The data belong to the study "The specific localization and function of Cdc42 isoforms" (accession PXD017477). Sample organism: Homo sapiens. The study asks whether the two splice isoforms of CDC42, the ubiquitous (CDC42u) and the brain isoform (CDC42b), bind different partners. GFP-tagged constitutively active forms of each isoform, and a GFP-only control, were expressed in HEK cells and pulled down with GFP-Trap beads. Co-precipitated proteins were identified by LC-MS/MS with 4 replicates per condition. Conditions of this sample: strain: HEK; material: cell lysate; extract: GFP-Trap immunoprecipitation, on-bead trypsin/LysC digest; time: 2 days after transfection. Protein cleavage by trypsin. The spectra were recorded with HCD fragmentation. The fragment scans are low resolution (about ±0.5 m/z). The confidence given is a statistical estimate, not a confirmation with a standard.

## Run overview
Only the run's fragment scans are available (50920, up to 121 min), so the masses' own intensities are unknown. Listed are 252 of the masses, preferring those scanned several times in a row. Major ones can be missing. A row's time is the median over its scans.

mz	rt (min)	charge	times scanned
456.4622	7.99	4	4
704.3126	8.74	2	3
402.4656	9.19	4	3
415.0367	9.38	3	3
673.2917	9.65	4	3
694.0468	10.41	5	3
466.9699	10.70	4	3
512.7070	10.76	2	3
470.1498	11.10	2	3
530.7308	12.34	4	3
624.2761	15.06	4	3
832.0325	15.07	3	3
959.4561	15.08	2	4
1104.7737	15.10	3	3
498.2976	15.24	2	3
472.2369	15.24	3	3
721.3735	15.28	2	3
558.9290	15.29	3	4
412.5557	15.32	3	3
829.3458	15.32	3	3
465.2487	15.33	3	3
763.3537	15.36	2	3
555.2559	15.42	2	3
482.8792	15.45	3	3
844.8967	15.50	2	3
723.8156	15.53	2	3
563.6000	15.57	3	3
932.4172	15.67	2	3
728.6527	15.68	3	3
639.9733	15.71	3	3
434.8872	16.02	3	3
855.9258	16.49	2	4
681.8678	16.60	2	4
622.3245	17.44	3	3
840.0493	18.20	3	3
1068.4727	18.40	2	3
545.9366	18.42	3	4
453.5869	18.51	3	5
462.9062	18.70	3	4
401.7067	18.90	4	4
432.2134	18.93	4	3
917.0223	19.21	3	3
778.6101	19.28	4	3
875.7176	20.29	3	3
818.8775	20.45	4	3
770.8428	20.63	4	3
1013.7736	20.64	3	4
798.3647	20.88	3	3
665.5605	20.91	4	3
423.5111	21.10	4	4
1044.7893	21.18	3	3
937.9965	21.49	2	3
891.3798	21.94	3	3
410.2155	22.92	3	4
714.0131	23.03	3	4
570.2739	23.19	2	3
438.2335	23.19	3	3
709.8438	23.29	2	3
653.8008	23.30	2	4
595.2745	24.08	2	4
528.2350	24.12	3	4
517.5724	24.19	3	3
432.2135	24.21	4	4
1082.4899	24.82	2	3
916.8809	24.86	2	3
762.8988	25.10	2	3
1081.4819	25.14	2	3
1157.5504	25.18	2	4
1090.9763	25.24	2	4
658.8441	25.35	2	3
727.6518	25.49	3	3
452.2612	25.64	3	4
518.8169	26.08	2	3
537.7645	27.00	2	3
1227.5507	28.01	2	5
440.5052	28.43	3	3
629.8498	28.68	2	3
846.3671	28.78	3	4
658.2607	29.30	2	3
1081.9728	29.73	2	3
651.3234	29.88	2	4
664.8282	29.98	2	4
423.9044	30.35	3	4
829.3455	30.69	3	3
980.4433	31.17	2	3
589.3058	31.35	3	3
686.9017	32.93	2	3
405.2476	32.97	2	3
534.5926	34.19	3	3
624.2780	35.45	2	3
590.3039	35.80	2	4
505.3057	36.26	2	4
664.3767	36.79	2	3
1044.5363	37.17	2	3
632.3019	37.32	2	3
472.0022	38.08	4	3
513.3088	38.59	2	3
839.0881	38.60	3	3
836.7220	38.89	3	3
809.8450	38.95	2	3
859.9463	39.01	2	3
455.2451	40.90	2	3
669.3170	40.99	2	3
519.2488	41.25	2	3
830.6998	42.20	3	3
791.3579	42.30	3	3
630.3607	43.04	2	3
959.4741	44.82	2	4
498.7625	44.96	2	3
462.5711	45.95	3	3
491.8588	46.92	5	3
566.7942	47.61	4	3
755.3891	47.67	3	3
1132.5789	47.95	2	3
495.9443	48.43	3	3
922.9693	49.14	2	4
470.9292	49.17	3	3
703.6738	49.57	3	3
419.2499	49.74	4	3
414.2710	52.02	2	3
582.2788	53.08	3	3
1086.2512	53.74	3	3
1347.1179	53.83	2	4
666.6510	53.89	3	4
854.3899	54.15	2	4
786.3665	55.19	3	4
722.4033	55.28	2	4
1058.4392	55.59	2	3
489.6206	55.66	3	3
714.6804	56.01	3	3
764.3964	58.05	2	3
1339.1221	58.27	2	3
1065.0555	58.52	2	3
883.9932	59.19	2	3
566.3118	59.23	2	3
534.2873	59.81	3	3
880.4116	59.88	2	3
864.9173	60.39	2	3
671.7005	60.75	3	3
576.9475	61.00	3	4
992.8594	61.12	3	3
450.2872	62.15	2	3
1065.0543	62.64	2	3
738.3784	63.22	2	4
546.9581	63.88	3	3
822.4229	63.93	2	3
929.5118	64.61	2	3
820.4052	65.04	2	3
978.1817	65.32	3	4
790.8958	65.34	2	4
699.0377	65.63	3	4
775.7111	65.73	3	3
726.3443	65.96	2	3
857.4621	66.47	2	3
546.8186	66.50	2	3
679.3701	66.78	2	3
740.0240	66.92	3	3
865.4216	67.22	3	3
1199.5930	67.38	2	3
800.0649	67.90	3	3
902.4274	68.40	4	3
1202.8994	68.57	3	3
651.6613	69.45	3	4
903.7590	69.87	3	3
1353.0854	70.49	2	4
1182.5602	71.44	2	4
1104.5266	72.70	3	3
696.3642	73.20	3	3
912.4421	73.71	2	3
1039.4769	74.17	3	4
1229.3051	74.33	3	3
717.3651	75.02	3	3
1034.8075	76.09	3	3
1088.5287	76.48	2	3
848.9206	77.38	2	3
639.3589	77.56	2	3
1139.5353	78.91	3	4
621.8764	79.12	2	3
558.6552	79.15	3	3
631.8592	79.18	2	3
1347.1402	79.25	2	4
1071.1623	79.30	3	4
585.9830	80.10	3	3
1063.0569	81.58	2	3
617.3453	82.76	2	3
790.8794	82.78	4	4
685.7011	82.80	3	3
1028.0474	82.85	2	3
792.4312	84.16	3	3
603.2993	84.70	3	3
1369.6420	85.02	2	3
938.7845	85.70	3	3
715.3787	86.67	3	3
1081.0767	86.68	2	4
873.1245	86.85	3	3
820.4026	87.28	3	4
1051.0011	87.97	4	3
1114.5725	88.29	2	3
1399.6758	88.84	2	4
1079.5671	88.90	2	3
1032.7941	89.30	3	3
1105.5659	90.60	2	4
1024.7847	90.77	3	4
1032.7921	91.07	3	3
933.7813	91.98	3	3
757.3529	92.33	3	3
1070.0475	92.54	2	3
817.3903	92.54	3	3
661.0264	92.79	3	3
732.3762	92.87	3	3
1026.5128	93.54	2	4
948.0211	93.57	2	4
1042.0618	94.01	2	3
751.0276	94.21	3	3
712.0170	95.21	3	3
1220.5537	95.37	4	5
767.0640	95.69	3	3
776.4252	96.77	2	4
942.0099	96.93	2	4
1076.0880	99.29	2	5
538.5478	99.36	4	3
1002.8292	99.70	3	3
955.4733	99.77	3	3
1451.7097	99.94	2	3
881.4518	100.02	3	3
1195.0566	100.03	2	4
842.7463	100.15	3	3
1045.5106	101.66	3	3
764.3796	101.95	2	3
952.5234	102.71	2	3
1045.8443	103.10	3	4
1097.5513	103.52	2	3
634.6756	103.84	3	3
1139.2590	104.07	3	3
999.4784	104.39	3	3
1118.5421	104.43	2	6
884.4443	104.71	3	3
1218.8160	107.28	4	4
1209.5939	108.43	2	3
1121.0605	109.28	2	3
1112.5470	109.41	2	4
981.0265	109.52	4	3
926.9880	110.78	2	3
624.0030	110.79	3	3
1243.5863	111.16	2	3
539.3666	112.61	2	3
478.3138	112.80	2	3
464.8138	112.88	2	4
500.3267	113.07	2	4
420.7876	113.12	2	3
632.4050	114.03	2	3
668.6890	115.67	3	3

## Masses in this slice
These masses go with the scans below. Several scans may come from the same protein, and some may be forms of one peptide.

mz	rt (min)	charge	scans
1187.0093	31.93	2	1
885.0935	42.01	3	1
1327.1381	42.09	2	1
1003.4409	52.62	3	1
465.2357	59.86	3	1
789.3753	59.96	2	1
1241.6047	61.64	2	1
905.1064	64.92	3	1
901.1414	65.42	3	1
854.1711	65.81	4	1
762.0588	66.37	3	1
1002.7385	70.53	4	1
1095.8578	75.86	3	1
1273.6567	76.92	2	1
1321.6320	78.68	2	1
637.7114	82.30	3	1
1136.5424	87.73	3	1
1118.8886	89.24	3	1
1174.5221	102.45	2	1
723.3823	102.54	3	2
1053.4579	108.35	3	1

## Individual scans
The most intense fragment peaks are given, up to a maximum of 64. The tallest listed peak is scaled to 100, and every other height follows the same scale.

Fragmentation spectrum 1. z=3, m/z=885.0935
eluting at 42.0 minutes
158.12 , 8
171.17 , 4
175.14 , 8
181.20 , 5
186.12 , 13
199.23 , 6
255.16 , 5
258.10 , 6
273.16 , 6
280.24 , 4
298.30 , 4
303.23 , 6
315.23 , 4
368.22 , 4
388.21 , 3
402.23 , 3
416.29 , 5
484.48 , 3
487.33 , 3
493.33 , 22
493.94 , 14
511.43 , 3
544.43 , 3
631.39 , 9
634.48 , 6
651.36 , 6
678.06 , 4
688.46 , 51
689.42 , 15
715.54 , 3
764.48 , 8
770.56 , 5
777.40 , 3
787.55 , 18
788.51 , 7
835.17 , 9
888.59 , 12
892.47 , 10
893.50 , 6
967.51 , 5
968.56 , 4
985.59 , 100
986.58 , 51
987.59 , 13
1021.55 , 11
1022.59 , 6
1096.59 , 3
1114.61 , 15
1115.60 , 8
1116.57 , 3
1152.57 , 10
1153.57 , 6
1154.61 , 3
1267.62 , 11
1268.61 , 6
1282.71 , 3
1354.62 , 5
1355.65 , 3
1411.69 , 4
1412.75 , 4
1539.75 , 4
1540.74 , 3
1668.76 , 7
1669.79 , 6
Hits:
1. NASIQHLQEMDSGQEPTVGSQIQR (0.99)
Source protein: tRNA (guanosine(18)-2'-O)-methyltransferase TARBP1 (TARBP1, Q13395)
Peak identities: y1 (175.14); y2 (303.23); y3 (416.29); y4 (544.43); y5 (631.39); y6 (688.46); y7 (787.55); y8 (888.59); y9 (985.59); y9++ (493.33); y10 (1114.61); b2 (186.12); b3 (273.16); b6 (651.36); b7 (764.48); b8 (892.47); b9 (1021.55); b9++ (511.43); b10 (1152.57); b11 (1267.62); b12 (1354.62); b12++ (678.06); b13 (1411.69); b14 (1539.75); b15 (1668.76); b15++ (835.17); y9-H2O (967.51); y10-H2O (1096.59); y12-NH3 (1282.71); b3-H2O (255.16); b4-H2O (368.22); a2 or y1-NH3 (158.12); y6 iso1 (689.42); y7 iso1 (788.51); b8 iso1 (893.50); y9 iso1 (986.58); b9 iso1 (1022.59); y10 iso1 (1115.60); b10 iso1 (1153.57); b11 iso1 (1268.61); b12 iso1 (1355.65); b13 iso1 (1412.75); b14 iso1 (1540.74); b15 iso1 (1669.79)

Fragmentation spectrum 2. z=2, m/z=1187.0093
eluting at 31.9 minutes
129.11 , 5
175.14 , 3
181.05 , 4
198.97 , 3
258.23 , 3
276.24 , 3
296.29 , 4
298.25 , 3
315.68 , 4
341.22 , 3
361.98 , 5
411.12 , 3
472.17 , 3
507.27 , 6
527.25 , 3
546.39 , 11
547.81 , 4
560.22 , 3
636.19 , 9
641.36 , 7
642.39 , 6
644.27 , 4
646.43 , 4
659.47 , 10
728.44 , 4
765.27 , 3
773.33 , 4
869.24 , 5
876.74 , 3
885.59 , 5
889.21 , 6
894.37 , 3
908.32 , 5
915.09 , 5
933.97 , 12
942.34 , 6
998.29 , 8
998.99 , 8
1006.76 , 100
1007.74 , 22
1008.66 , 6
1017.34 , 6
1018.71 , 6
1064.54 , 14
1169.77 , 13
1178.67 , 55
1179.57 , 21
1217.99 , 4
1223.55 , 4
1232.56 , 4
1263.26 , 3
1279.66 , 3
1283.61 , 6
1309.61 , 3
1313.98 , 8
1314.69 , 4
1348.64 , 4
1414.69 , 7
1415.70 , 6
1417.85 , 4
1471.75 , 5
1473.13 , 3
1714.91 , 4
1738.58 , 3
Hits:
1. MDDPTVNWSNERYEECKEK (0.90)
Source protein: Eukaryotic peptide chain release factor GTP-binding subunit ERF3A (GSPT1, P15170)
Peak identities: y2 (276.24); y4 (507.27); y5 (636.19); y6 (765.27); y11 (1414.69); y13 (1714.91); y16++ (1006.76); b3 (361.98); b5 (560.22); b6 (659.47); b7 (773.33); b15++ (933.97); y1-H2O (129.11); y2-H2O (258.23); y10-H2O (1309.61); b6-H2O (641.36); b8-NH3 (942.34); y11 iso1 (1415.70)

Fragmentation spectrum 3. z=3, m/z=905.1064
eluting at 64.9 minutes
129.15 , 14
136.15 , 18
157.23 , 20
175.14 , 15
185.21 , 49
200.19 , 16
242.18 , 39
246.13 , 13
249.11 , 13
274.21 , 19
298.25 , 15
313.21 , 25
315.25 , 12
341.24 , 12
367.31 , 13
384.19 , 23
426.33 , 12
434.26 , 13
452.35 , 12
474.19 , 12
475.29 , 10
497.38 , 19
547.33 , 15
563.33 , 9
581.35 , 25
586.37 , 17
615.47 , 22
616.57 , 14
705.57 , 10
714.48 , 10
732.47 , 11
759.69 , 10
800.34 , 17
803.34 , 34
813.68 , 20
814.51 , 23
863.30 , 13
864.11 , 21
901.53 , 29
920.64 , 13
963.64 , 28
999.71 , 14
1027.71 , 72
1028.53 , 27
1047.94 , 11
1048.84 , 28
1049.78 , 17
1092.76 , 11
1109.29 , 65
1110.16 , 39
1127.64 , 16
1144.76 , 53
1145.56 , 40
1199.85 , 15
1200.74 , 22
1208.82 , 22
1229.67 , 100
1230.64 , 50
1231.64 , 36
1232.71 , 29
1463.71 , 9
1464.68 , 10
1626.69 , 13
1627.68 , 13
Hits:
1. LAIQAYGASIVYCEPSDESRENVAK (0.90)
Source protein: Serine racemase (SRR, Q9GZT4)
Peak identities: y7 (803.34); y13 (1463.71); y13++ (732.47); y14 (1626.69); y15++ (863.30); y17++ (963.64); y19++ (1027.71); y20++ (1109.29); y21++ (1144.76); y22++ (1208.82); b2 (185.21); b3 (298.25); b4 (426.33); b5 (497.38); b19++ (999.71); y1-H2O (129.15); y2-H2O (200.19); b14-H2O (1464.68); a2 (157.23); Imm-Y (136.15); y14 iso1 (1627.68)

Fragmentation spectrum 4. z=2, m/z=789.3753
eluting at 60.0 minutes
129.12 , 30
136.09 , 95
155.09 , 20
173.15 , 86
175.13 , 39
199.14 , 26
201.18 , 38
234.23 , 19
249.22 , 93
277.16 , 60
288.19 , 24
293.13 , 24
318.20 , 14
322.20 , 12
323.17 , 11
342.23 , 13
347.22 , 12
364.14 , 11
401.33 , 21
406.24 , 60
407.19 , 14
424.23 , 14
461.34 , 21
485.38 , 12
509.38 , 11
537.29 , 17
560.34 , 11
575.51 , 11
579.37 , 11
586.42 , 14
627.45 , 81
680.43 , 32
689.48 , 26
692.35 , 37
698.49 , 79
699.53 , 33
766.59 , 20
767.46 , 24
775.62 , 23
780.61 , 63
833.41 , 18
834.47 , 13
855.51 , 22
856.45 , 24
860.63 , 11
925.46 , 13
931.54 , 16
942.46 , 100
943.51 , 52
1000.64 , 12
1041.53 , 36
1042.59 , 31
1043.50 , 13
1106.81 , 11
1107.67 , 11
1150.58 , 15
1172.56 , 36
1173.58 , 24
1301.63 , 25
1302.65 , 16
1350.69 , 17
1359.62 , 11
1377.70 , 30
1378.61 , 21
Hits:
1. LYEMVSYCQNISK (0.90)
Source protein: ATP-dependent DNA helicase Q1 (RECQL, P46063)
Peak identities: y2 (234.23); y3 (347.22); y4 (461.34); y6 (692.35); y7 (855.51); y8 (942.46); y9 (1041.53); y10 (1172.56); y11 (1301.63); b2 (277.16); b3 (406.24); b4 (537.29); y1-H2O (129.12); y8-NH3 (925.46); a2 (249.22); precursor-H2O++ (780.61); Imm-Y (136.09); b3 iso1 (407.19); y8 iso1 (943.51); y10 iso1 (1173.58); y11 iso1 (1302.65)

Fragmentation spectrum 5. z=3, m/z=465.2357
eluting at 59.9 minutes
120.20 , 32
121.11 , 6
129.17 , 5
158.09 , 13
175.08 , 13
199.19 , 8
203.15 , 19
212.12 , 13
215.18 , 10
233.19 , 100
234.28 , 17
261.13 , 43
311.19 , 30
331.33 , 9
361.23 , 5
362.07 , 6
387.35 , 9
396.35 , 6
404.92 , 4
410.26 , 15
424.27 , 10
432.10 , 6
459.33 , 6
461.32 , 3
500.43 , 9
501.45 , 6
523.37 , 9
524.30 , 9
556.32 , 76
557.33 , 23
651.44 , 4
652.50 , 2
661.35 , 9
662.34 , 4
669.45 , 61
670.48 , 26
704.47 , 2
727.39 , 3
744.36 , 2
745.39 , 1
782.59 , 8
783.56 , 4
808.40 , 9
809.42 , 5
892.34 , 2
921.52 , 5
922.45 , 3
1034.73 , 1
Hits:
1. MVEILFHYADR (0.98)
Source protein: Vacuolar protein sorting-associated protein 8 homolog (VPS8, Q8N3P4)
Peak identities: y1 (175.08); y3 (361.23); y4 (524.30); y5 (661.35); y5++ (331.33); y6 (808.40); y6++ (404.92); y7 (921.52); y7++ (461.32); y8 (1034.73); y1-NH3 (158.09); a2 (203.15); precursor-H2O+++ (459.33); Imm-F (120.20); y5 iso1 (662.34); y6 iso1 (809.42); y7 iso1 (922.45)

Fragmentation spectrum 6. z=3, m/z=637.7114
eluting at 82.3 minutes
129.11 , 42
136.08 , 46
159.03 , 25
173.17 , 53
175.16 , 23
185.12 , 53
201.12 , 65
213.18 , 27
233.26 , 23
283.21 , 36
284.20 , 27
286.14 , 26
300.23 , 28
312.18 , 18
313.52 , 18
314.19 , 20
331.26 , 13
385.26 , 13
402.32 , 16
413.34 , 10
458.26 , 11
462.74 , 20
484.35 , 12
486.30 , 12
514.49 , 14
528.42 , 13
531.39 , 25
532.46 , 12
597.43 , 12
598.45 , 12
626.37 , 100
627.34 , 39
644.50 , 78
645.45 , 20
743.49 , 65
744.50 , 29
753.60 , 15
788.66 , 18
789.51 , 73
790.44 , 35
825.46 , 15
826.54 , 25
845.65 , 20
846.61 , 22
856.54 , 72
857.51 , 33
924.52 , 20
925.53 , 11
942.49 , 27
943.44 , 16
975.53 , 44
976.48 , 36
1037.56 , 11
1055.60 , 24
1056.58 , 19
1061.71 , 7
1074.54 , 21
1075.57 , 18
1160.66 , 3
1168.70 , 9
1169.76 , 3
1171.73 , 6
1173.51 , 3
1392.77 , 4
Hits:
1. VLKEQAADSILVLEAALK (0.99)
Source protein: Integrator complex subunit 8 (INTS8, Q75QN2)
Peak identities: y3 (331.26); y4 (402.32); y5 (531.39); y6 (644.50); y7 (743.49); y8 (856.54); y11 (1171.73); b2 (213.18); b5 (598.45); b9 (942.49); b10 (1055.60); b10++ (528.42); b11 (1168.70); b16++ (826.54); y1-H2O (129.11); y3-NH3 (314.19); y4-NH3 (385.26); b9-H2O (924.52); b9-H2O++ (462.74); b10-H2O (1037.56); a2 (185.12); y5 iso1 (532.46); y6 iso1 (645.45); y7 iso1 (744.50); y8 iso1 (857.51); b9-H2O iso1 (925.53); b9 iso1 (943.44); b10 iso1 (1056.58); b11 iso1 (1169.76)

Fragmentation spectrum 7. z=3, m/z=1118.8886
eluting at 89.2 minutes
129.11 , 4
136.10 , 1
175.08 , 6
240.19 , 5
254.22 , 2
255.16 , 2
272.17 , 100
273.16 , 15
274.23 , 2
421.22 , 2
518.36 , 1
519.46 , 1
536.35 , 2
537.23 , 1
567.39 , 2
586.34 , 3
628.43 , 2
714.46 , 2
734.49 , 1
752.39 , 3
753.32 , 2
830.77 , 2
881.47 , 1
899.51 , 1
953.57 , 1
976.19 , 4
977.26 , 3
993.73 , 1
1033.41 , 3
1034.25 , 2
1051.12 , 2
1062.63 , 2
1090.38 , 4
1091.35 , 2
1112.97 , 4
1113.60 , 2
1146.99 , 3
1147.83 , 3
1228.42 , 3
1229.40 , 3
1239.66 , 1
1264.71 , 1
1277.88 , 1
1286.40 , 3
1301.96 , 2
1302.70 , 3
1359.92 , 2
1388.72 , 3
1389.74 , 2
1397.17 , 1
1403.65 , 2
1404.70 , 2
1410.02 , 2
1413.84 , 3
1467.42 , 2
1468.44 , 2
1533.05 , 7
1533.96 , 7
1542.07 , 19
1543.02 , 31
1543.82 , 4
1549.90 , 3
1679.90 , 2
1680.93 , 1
Hits:
1. EKYDTDFYILDKYPLAVRPFYTMPDPR selected as M+1 (0.65)
2. none of these (0.35)
Source protein: Aspartate--tRNA ligase, cytoplasmic (DARS1, P14868), if the peptide is right
Peak identities: y1 (175.08); y2 (272.17); y16++ (976.19); y17++ (1033.41); y18++ (1090.38); y19++ (1146.99); y20++ (1228.42); y21++ (1301.96); b6 (752.39); b25++ (1542.07); y2-NH3 (255.16); b2-H2O (240.19); b6 iso1 (753.32)

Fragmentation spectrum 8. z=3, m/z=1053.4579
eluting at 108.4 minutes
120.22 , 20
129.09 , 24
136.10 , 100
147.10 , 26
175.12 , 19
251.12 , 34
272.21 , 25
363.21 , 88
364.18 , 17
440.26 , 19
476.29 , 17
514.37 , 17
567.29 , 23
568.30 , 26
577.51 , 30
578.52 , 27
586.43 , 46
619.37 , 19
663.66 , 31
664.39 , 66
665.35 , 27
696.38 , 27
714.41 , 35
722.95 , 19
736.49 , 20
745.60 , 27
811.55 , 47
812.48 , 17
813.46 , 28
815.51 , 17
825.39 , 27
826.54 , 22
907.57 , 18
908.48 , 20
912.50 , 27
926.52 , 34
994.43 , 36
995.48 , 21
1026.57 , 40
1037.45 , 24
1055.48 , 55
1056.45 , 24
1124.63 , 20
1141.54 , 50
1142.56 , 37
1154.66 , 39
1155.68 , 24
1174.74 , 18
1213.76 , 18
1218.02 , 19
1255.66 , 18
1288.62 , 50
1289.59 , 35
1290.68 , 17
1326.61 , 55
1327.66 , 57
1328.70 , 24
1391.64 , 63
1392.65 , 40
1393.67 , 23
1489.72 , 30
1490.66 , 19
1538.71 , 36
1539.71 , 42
Hits:
1. SDGVHTVETEVGDYMFCFDNTFSTISEK (0.90)
Source protein: Transmembrane emp24 domain-containing protein 5 (TMED5, Q9Y3A6)
Peak identities: y1 (147.10); y3 (363.21); y4 (476.29); y6 (664.39); y7 (811.55); y8 (912.50); y9 (1026.57); y10 (1141.54); y11 (1288.62); y12 (1391.64); y13 (1538.71); b7 (696.38); b8 (825.39); b9 (926.52); b10 (1055.48); b11 (1154.66); b13 (1326.61); b14 (1489.72); b14++ (745.60); b21++ (1174.74); y1-H2O (129.09); b9-H2O (908.48); b10-H2O (1037.45); b14-H2O++ (736.49); a2 (175.12); Imm-F (120.22); Imm-Y (136.10); y3 iso1 (364.18); y6 iso1 (665.35); y7 iso1 (812.48); b10 iso1 (1056.45); y10 iso1 (1142.56); b11 iso1 (1155.68); y11 iso1 (1289.59); b13 iso1 (1327.66); y12 iso1 (1392.65); b14 iso1 (1490.66); y13 iso1 (1539.71)

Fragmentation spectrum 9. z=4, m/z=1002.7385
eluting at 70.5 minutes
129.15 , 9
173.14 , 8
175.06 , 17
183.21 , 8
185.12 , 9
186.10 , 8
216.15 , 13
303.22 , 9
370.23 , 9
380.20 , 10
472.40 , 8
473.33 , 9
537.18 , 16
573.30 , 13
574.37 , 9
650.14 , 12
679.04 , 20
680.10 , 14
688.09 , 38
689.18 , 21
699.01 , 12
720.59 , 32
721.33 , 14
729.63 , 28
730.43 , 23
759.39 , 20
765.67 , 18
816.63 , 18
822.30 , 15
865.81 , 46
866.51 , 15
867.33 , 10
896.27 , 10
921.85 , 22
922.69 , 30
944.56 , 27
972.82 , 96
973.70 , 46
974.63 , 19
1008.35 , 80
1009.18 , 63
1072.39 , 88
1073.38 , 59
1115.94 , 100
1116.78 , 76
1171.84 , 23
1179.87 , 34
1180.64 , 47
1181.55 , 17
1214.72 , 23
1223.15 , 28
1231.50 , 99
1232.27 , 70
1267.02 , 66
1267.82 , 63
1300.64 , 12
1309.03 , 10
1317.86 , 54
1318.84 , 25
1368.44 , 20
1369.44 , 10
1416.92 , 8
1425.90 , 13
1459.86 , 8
Hits:
1. LPSSSTWGQQSNTTACQSQATLSLAEIQ[+0.9840]KLEEERER (0.70)
2. none of these (0.30)
Source protein: GRB10-interacting GYF protein 2 (GIGYF2, Q6Y7W6), if the peptide is right
Peak identities: y1 (175.06); y11 (1459.86); y15++ (922.69); y19++ (1115.94); y21++ (1231.50); y23++ (1317.86); y24++ (1368.44); b5 (472.40); b6 (573.30); b7 (759.39); b9 (944.56); a2 (183.21); b10 or y18++ (1072.39); y31+++ or y20++ (1179.87); y22++ or y34+++ (1267.02)

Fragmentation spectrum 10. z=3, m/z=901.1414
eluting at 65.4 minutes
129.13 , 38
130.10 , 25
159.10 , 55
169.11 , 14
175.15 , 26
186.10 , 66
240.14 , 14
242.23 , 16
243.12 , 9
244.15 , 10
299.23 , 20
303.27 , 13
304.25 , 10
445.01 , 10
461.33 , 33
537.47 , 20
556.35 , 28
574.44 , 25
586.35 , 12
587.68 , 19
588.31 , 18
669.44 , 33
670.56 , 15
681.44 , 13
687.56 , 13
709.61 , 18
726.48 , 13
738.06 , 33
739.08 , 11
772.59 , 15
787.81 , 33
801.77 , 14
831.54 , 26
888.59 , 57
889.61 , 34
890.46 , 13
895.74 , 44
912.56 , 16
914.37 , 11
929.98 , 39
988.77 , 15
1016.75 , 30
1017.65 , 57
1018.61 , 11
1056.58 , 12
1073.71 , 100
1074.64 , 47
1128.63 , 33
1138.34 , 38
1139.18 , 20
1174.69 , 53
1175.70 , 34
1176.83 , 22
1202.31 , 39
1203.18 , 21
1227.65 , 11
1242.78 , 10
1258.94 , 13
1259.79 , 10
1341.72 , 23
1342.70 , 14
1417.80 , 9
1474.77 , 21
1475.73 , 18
Hits:
1. GQIKEIGWTDVGGWTGQGGSILGTKR (0.99)
Source protein: ATP-dependent 6-phosphofructokinase, platelet type (PFKP, Q01813)
Peak identities: y1 (175.15); y2 (303.27); y4 (461.33); y5 (574.44); y6 (687.56); y8 (831.54); y9 (888.59); y9++ (445.01); y10 (1016.75); y11++ (537.47); y12 (1174.69); y14 (1417.80); y14++ (709.61); y15 (1474.77); y15++ (738.06); y16++ (787.81); y18++ (895.74); y19++ (988.77); y22++ (1138.34); y23++ (1202.31); y23+++ (801.77); y24++ (1258.94); b2 (186.10); b3 (299.23); b5 (556.35); b6 (669.44); b7 (726.48); b8 (912.56); b10 (1128.63); b11 (1227.65); b13 (1341.72); y11-NH3 (1056.58); b2-NH3 (169.11); y11 or y21++ (1073.71); Imm-W (159.10); b6 iso1 (670.56); y9 iso1 (889.61); y12 iso1 (1175.70); b13 iso1 (1342.70); y15 iso1 (1475.73)

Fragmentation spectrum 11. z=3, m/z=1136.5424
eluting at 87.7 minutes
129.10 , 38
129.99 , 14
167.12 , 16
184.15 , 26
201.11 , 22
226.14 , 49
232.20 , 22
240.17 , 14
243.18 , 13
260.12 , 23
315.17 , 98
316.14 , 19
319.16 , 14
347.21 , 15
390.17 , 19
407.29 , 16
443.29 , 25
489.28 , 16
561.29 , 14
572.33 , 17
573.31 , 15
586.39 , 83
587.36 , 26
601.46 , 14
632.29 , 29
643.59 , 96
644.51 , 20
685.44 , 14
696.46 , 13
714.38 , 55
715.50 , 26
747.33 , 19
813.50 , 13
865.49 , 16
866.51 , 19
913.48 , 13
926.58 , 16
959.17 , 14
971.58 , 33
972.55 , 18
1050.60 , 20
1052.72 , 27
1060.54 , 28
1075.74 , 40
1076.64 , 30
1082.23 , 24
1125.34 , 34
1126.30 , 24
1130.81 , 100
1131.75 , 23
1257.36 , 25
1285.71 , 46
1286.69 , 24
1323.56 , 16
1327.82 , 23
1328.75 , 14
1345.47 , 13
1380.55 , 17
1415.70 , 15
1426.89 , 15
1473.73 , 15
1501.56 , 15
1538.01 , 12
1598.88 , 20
Hits:
1. QMFGNADMNTFPTFKFEDPKFEVIEKPQA selected as M+1 (0.75)
2. QMFGNADMN(+0.98)TFPTFKFEDPKFEVIEKPQA (0.10)
3. none of these (0.15)
Source protein: ATP synthase peripheral stalk subunit F6, mitochondrial (ATP5PF, P18859)
Peak identities, taking the likeliest candidate: y3 (315.17); y4 (443.29); y5 (572.33); y6 (685.44); y8 (913.48); y9 (1060.54); y11 (1285.71); y11++ (643.59); y18++ (1075.74); b2 (260.12); b3 (407.29); y2-NH3 (201.11); b3-NH3 (390.17); b5-NH3 (561.29); b6-NH3 (632.29); b7-NH3 (747.33); b25-H2O++ (1473.73); y11 iso1 (1286.69)

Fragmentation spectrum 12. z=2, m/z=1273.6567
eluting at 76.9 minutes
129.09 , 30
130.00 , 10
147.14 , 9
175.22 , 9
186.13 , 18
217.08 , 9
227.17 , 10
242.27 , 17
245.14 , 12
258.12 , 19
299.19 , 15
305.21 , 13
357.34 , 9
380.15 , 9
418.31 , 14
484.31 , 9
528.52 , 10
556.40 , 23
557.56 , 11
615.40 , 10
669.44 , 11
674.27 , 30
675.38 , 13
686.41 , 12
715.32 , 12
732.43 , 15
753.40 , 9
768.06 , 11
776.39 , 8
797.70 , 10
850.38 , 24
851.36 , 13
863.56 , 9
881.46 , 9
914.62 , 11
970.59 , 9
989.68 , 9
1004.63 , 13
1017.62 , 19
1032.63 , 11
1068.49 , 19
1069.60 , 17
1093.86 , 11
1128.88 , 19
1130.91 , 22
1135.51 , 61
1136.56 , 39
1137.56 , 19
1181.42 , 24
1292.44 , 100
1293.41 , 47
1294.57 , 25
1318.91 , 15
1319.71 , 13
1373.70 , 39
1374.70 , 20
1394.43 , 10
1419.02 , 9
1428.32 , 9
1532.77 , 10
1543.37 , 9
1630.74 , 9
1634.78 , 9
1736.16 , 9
Hits:
1. GQIKEIGWTDVGGWTGQGGSILGTK selected as M+1 (0.85)
2. none of these (0.15)
Source protein: ATP-dependent 6-phosphofructokinase, platelet type (PFKP, Q01813)
Peak identities: y1 (147.14); y3 (305.21); y4 (418.31); y8 (732.43); y16 (1532.77); b2 (186.13); b3 (299.19); b5 (556.40); b6 (669.44); y1-H2O (129.09); b5 iso1 (557.56)

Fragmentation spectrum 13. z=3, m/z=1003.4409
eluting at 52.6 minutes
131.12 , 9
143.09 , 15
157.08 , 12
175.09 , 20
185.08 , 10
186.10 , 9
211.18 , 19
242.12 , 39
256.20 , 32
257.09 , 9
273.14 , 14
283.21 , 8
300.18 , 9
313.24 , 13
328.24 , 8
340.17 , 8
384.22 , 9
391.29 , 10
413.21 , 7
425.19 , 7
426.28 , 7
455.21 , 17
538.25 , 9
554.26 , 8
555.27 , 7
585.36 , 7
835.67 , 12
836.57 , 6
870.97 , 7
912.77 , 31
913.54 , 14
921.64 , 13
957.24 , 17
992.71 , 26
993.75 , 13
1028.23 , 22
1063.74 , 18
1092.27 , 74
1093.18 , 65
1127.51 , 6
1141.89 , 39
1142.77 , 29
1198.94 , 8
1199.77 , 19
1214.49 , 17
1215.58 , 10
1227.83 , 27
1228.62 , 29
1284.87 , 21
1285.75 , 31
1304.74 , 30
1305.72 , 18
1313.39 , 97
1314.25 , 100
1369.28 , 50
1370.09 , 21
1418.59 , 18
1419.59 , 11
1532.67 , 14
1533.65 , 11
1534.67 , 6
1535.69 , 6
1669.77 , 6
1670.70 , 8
Hits:
1. AAIQGNGDVGAAAATAHNGFSCSNCS[-18.0106]M[+15.9949]LSER (0.15)
2. AAIQGNGDVGAAAATAHNGFSCS[-18.0106]NCSM[+15.9949]LSER (0.15)
3. none of these (0.70)
Source protein: SUN domain-containing protein 1 (SUN1, O94901), if the peptide is right
Peak identities, taking the likeliest candidate: y1 (175.09); y3 (391.29); y10 (1127.51); y11 (1214.49); y13 (1418.59); y14 (1532.67); y15 (1669.77); y15++ (835.67); y16++ (870.97); y17++ (921.64); y18++ (957.24); y19++ (992.71); y21++ (1063.74); y22++ (1092.27); y23++ (1141.89); y24++ (1198.94); y25++ (1227.83); y26++ (1284.87); y27++ (1313.39); b2 (143.09); b3 (256.20); b4 (384.22); y1-H2O (157.08); b6-NH3 (538.25); a5 (413.21); y11 iso1 (1215.58); y13 iso1 (1419.59); y14 iso1 (1533.65); y15 iso1 (1670.70)

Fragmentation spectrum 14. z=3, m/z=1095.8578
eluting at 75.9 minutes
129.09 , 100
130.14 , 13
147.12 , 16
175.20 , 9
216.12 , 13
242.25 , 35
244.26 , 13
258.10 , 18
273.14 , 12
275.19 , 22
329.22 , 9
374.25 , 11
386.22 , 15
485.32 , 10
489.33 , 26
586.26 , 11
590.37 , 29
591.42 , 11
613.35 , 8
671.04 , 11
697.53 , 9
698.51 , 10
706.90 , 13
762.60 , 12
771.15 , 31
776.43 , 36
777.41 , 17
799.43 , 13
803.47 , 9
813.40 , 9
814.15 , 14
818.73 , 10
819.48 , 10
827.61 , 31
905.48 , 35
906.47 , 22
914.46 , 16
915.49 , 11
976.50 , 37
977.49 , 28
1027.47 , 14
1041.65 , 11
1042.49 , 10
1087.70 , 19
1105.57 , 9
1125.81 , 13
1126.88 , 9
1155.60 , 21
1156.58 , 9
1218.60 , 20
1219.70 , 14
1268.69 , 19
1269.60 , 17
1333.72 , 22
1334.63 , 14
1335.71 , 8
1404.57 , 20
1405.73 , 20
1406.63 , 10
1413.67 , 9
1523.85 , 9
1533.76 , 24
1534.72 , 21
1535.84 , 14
Hits:
1. LKPGDWSQQDIGTNLVEADNQAEWTDVQK (0.99)
Source protein: tRNA (guanosine(18)-2'-O)-methyltransferase TARBP1 (TARBP1, Q13395)
Peak identities: y1 (147.12); y2 (275.19); y3 (374.25); y4 (489.33); y5 (590.37); y6 (776.43); y7 (905.48); y8 (976.50); y10 (1218.60); y11 (1333.72); y12 (1404.57); y13 (1533.76); b2 (242.25); b6 (697.53); b10 (1155.60); b11 (1268.69); b14++ (771.15); b15++ (827.61); y1-H2O (129.09); y5 iso1 (591.42); y6 iso1 (777.41); y7 iso1 (906.47); y8 iso1 (977.49); b10 iso1 (1156.58); y10 iso1 (1219.70); b11 iso1 (1269.60); y11 iso1 (1334.63); y12 iso1 (1405.73); y13 iso1 (1534.72)

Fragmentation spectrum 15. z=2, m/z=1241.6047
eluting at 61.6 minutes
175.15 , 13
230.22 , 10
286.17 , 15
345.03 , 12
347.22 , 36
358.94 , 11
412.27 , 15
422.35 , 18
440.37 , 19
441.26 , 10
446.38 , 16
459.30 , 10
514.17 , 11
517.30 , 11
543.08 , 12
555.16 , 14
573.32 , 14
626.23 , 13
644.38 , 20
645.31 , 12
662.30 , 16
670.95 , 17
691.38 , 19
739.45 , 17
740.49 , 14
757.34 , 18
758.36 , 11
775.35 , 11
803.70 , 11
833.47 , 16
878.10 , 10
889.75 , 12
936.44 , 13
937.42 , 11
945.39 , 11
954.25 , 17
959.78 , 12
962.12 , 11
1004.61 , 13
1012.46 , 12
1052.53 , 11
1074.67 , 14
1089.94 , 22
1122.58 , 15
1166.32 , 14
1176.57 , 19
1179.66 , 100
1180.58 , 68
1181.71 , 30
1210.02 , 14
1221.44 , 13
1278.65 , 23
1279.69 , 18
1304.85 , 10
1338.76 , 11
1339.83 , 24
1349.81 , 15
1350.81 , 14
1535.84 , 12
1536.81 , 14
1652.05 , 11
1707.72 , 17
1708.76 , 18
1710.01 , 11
Hits:
1. LATTACTLGDGEAVGADSGTSSAVSLK (0.90)
Source protein: SUN domain-containing protein 1 (SUN1, O94901)
Peak identities: y3 (347.22); y4 (446.38); y5 (517.30); y7 (691.38); y10 (936.44); y12 (1122.58); y13 (1179.66); y14 (1278.65); y15 (1349.81); y17 (1535.84); y19 (1707.72); b3 (286.17); b7 (662.30); b8 (775.35); b11 (1004.61); b7-H2O (644.38); b8-H2O (757.34); b8-H2O iso1 (758.36); y13 iso1 (1180.58); y14 iso1 (1279.69); y15 iso1 (1350.81); y19 iso1 (1708.76)

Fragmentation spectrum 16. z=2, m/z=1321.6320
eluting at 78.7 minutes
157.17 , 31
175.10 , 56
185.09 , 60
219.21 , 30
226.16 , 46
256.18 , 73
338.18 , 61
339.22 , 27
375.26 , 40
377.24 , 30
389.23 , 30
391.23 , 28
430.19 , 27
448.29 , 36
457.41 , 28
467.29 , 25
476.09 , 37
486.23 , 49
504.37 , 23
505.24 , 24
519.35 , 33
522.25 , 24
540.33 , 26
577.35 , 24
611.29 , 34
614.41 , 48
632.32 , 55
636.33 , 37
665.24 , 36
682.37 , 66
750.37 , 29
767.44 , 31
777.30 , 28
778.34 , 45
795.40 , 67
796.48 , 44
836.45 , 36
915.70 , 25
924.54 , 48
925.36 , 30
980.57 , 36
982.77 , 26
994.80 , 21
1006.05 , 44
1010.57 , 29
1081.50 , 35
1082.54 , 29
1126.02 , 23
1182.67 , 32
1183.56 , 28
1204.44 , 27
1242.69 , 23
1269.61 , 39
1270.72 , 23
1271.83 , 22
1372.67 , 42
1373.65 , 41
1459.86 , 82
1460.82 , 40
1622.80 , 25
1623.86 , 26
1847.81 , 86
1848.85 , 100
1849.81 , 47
Hits:
1. AIAFTQYPQYSCSTTGSSLNAIYR (0.90)
Source protein: Ferrochelatase, mitochondrial (FECH, P22830)
Peak identities: y1 (175.10); y2 (338.18); y4 (522.25); y5 (636.33); y7 (836.45); y9 (980.57); y10 (1081.50); y11 (1182.67); y12 (1269.61); y13 (1372.67); y14 (1459.86); y15 (1622.80); y17 (1847.81); y17++ (924.54); y18++ (1006.05); b2 (185.09); b3 (256.18); b5 (504.37); b6 (632.32); b7 (795.40); b10 (1183.56); y4-NH3 (505.24); y17-H2O++ (915.70); b5-H2O (486.23); b6-H2O (614.41); b7-H2O (777.30); b7-NH3 (778.34); a2 (157.17); a4 (375.26); a7 (767.44); a11 (1242.69); b7 iso1 (796.48); y10 iso1 (1082.54); y14 iso1 (1460.82); y15 iso1 (1623.86); y17 iso1 (1848.85)

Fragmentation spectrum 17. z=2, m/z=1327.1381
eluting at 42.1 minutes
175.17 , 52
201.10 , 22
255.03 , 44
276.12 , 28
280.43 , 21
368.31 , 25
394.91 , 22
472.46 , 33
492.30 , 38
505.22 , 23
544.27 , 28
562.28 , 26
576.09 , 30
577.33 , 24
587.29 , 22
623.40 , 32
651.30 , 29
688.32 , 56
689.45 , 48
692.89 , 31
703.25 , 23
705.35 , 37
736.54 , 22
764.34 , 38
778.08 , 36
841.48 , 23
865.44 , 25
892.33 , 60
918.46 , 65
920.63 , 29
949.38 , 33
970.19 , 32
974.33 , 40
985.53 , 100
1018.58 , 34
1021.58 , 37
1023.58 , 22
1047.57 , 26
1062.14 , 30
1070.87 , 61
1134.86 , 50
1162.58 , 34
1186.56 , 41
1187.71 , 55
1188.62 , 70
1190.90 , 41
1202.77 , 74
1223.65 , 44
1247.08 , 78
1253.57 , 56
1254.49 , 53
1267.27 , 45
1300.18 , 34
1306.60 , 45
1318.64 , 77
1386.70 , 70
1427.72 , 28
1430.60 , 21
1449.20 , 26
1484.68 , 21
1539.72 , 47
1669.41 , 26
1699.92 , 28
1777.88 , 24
The same neutral mass as scan 1, in a different charge state and at about the same time. Shared peaks include that scan's b7, b8, b9, b14, y1, y4, y6 and y9.
Hits:
1. NASIQHLQEMDSGQEPTVGSQIQR (0.99)
Source protein: tRNA (guanosine(18)-2'-O)-methyltransferase TARBP1 (TARBP1, Q13395)
Peak identities: y1 (175.17); y4 (544.27); y6 (688.32); y9 (985.53); y13 (1386.70); b6 (651.30); b7 (764.34); b8 (892.33); b9 (1021.58); b14 (1539.72); y14-NH3 (1484.68); b3-H2O (255.03); b4-H2O (368.31)

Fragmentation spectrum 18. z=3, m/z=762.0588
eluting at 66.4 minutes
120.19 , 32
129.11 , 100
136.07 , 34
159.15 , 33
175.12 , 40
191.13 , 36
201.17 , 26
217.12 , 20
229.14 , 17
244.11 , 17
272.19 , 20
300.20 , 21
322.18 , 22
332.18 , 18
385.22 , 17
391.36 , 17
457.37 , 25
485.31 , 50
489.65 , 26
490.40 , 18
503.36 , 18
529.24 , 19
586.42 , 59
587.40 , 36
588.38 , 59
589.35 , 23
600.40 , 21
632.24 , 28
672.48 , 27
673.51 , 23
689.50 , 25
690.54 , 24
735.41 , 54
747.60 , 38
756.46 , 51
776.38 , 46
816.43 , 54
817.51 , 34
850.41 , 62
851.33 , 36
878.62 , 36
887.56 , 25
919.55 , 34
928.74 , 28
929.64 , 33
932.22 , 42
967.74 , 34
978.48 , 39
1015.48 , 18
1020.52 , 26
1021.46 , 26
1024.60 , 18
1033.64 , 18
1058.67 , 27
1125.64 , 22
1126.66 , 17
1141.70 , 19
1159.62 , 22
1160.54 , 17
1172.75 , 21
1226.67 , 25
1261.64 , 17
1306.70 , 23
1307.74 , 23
Hits:
1. LRTAGTICLETFKDFPQMGR (0.90)
Source protein: Eukaryotic peptide chain release factor GTP-binding subunit ERF3A (GSPT1, P15170) (or a close relative)
Peak identities: y1 (175.12); y5 (588.38); y6 (735.41); y7 (850.41); y8 (978.48); y9 (1125.64); y10 (1226.67); y18+++ (672.48); b6 (600.40); b8 (816.43); b9 (929.64); b10 (1058.67); b11 (1159.62); b12 (1306.70); precursor-H2O+++ (756.46); Imm-F (120.19); y5 iso1 (589.35); b8 iso1 (817.51); y7 iso1 (851.33); y9 iso1 (1126.66); b11 iso1 (1160.54); b12 iso1 (1307.74)

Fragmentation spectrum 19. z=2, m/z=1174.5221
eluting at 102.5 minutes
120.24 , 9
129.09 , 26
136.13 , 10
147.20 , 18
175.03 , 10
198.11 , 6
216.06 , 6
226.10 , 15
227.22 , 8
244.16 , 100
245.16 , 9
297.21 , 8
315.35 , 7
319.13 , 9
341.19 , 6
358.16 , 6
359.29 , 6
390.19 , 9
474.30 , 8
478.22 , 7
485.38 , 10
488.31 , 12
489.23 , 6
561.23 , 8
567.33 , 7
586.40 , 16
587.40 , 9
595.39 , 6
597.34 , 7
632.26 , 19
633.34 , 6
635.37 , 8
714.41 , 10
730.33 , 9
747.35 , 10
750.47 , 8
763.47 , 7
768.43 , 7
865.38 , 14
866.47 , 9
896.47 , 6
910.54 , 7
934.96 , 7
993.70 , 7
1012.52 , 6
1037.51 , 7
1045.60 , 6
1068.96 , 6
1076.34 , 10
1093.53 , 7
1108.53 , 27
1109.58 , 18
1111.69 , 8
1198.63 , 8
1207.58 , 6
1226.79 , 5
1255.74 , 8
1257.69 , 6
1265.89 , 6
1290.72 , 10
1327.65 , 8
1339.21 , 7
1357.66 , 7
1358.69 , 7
Hits:
1. (-17.03)-QMFGNADMNTFPTFKFEDPK (0.99)
Source protein: ATP synthase peripheral stalk subunit F6, mitochondrial (ATP5PF, P18859)
Peak identities: y1 (147.20); y2 (244.16); y3 (359.29); y4 (488.31); y5 (635.37); y6 (763.47); y7 (910.54); y9 (1108.53); y10 (1255.74); b3 (390.19); b5 (561.23); b6 (632.26); b7 (747.35); b10 (1093.53); y1-H2O (129.09); y3-H2O (341.19); b2-NH3 (226.10); b7-NH3 (730.33); b10-NH3 (1076.34); Imm-F (120.24); b6 iso1 (633.34); y9 iso1 (1109.58)

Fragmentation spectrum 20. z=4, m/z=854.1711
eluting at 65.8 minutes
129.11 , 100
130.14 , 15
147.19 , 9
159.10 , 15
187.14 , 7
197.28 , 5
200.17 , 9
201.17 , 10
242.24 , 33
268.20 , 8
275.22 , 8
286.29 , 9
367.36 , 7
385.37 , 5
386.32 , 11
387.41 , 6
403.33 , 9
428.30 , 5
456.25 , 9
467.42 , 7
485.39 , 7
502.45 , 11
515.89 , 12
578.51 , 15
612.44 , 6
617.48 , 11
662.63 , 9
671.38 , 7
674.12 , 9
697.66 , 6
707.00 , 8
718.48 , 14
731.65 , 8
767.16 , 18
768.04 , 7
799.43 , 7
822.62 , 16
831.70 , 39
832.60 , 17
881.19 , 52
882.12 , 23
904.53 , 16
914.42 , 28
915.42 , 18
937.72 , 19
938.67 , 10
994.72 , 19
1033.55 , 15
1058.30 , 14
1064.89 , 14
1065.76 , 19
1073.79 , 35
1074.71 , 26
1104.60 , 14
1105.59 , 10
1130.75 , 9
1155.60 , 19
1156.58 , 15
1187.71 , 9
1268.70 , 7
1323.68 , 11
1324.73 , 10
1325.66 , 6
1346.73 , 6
Against scan 14, this peptide measures about 128.10 Da heavier. Shared peaks include that scan's b2, b11 and y1. Shifted by that mass: that scan's y2 to 403.33 (y3 here), y3 to 502.45 (y4 here), y4 to 617.48 (y5 here), y5 to 718.48 (y6 here), y6 to 904.53 (y7 here).
Hits:
1. LKPGDWSQQDIGTNLVEADNQAEWTDVQKK (0.99)
Source protein: tRNA (guanosine(18)-2'-O)-methyltransferase TARBP1 (TARBP1, Q13395)
Peak identities: y1 (147.19); y2 (275.22); y3 (403.33); y4 (502.45); y5 (617.48); y6 (718.48); y7 (904.53); y8 (1033.55); y9 (1104.60); y11 (1346.73); y11++ (674.12); y12++ (731.65); y13++ (767.16); y14++ (831.70); y15++ (881.19); y16++ (937.72); y17++ (994.72); y19++ (1073.79); y21++ (1187.71); y28+++ (1058.30); b2 (242.24); b10++ (578.51); b11 (1268.70); y1-H2O (129.11); y3-H2O (385.37); y3-NH3 (386.32); y4-NH3 (485.39); b10 or b21++ (1155.60); Imm-W (159.10); y9 iso1 (1105.59)

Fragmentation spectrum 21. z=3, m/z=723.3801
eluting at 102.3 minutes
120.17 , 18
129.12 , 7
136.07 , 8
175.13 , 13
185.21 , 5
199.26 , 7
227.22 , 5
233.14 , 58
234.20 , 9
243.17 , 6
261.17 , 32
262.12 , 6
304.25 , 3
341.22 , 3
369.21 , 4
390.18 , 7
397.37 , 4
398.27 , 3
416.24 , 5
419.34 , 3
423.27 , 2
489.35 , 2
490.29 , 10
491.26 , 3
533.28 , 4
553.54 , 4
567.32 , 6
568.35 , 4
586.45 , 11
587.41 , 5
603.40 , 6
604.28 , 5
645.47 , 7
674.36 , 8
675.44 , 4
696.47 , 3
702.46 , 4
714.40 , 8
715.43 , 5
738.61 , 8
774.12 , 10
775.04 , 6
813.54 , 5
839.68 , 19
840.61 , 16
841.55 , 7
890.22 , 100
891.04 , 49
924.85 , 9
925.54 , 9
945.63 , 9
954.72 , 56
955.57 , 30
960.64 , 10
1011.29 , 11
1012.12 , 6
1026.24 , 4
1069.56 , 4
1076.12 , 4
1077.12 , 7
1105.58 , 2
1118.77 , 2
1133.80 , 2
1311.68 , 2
Hits:
1. FLEPTLRLEYCEALAMLR (0.90)
Source protein: Aspartate--tRNA ligase, cytoplasmic (DARS1, P14868)
Peak identities: y1 (175.13); y3 (419.34); y4 (490.29); y5 (603.40); y6 (674.36); y9 (1069.56); y11 (1311.68); y15++ (890.22); y16++ (954.72); y17++ (1011.29); b2 (261.17); b3 (390.18); y5-NH3 (586.45); y16-H2O++ (945.63); b2-H2O (243.17); a2 (233.14); b7-H2O or b14++ (839.68); Imm-F (120.17); Imm-Y (136.07); y4 iso1 (491.26); y5-NH3 iso1 (587.41); y6 iso1 (675.44)

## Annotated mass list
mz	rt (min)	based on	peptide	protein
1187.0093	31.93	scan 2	MDDPTVNWSNERYEECKEK	GSPT1
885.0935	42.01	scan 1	NASIQHLQEMDSGQEPTVGSQIQR	TARBP1
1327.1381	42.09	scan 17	NASIQHLQEMDSGQEPTVGSQIQR	TARBP1
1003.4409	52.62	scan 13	AAIQGNGDVGAAAATAHNGFSCSNCS[-18.0106]M[+15.9949]LSER (only a guess)	SUN1, if the peptide is right
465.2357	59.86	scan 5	MVEILFHYADR	VPS8
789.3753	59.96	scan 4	LYEMVSYCQNISK	RECQL
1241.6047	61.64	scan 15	LATTACTLGDGEAVGADSGTSSAVSLK	SUN1
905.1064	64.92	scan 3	LAIQAYGASIVYCEPSDESRENVAK	SRR
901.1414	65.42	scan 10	GQIKEIGWTDVGGWTGQGGSILGTKR	PFKP
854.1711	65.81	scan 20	LKPGDWSQQDIGTNLVEADNQAEWTDVQKK	TARBP1
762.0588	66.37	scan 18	LRTAGTICLETFKDFPQMGR	GSPT1 (or a close relative)
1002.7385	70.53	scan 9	LPSSSTWGQQSNTTACQSQATLSLAEIQ[+0.9840]KLEEERER (uncertain)	GIGYF2, if the peptide is right
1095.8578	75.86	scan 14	LKPGDWSQQDIGTNLVEADNQAEWTDVQK	TARBP1
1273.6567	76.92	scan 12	GQIKEIGWTDVGGWTGQGGSILGTK selected as M+1	PFKP
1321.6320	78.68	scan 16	AIAFTQYPQYSCSTTGSSLNAIYR	FECH
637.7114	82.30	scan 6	VLKEQAADSILVLEAALK	INTS8
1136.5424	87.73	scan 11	QMFGNADMNTFPTFKFEDPKFEVIEKPQA selected as M+1 (uncertain)	ATP5PF
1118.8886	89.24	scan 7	EKYDTDFYILDKYPLAVRPFYTMPDPR selected as M+1 (uncertain)	DARS1, if the peptide is right
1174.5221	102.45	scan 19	(-17.03)-QMFGNADMNTFPTFKFEDPK	ATP5PF
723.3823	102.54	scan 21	FLEPTLRLEYCEALAMLR	DARS1
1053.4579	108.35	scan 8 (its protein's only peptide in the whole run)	SDGVHTVETEVGDYMFCFDNTFSTISEK	TMED5 (rests on one peptide)

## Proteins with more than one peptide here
- Scans 1, 14, 17 and 20: 3 peptides of tRNA (guanosine(18)-2'-O)-methyltransferase TARBP1 (TARBP1, Q13395). These scans cover residues 785-808 and 1404-1433 of its 1621 residues.
- Scans 2 and 18: 2 peptides of Eukaryotic peptide chain release factor GTP-binding subunit ERF3A (GSPT1, P15170). These scans cover residues 222-240 and 457-476 of its 499 residues. 1 of the peptides could also come from a close relative.
- Scans 10 and 12: 2 peptides of ATP-dependent 6-phosphofructokinase, platelet type (PFKP, Q01813). These scans cover residues 456-481 of its 784 residues.
- Scans 11 and 19: 2 peptides of ATP synthase peripheral stalk subunit F6, mitochondrial (ATP5PF, P18859). These scans cover residues 80-108 of its 108 residues.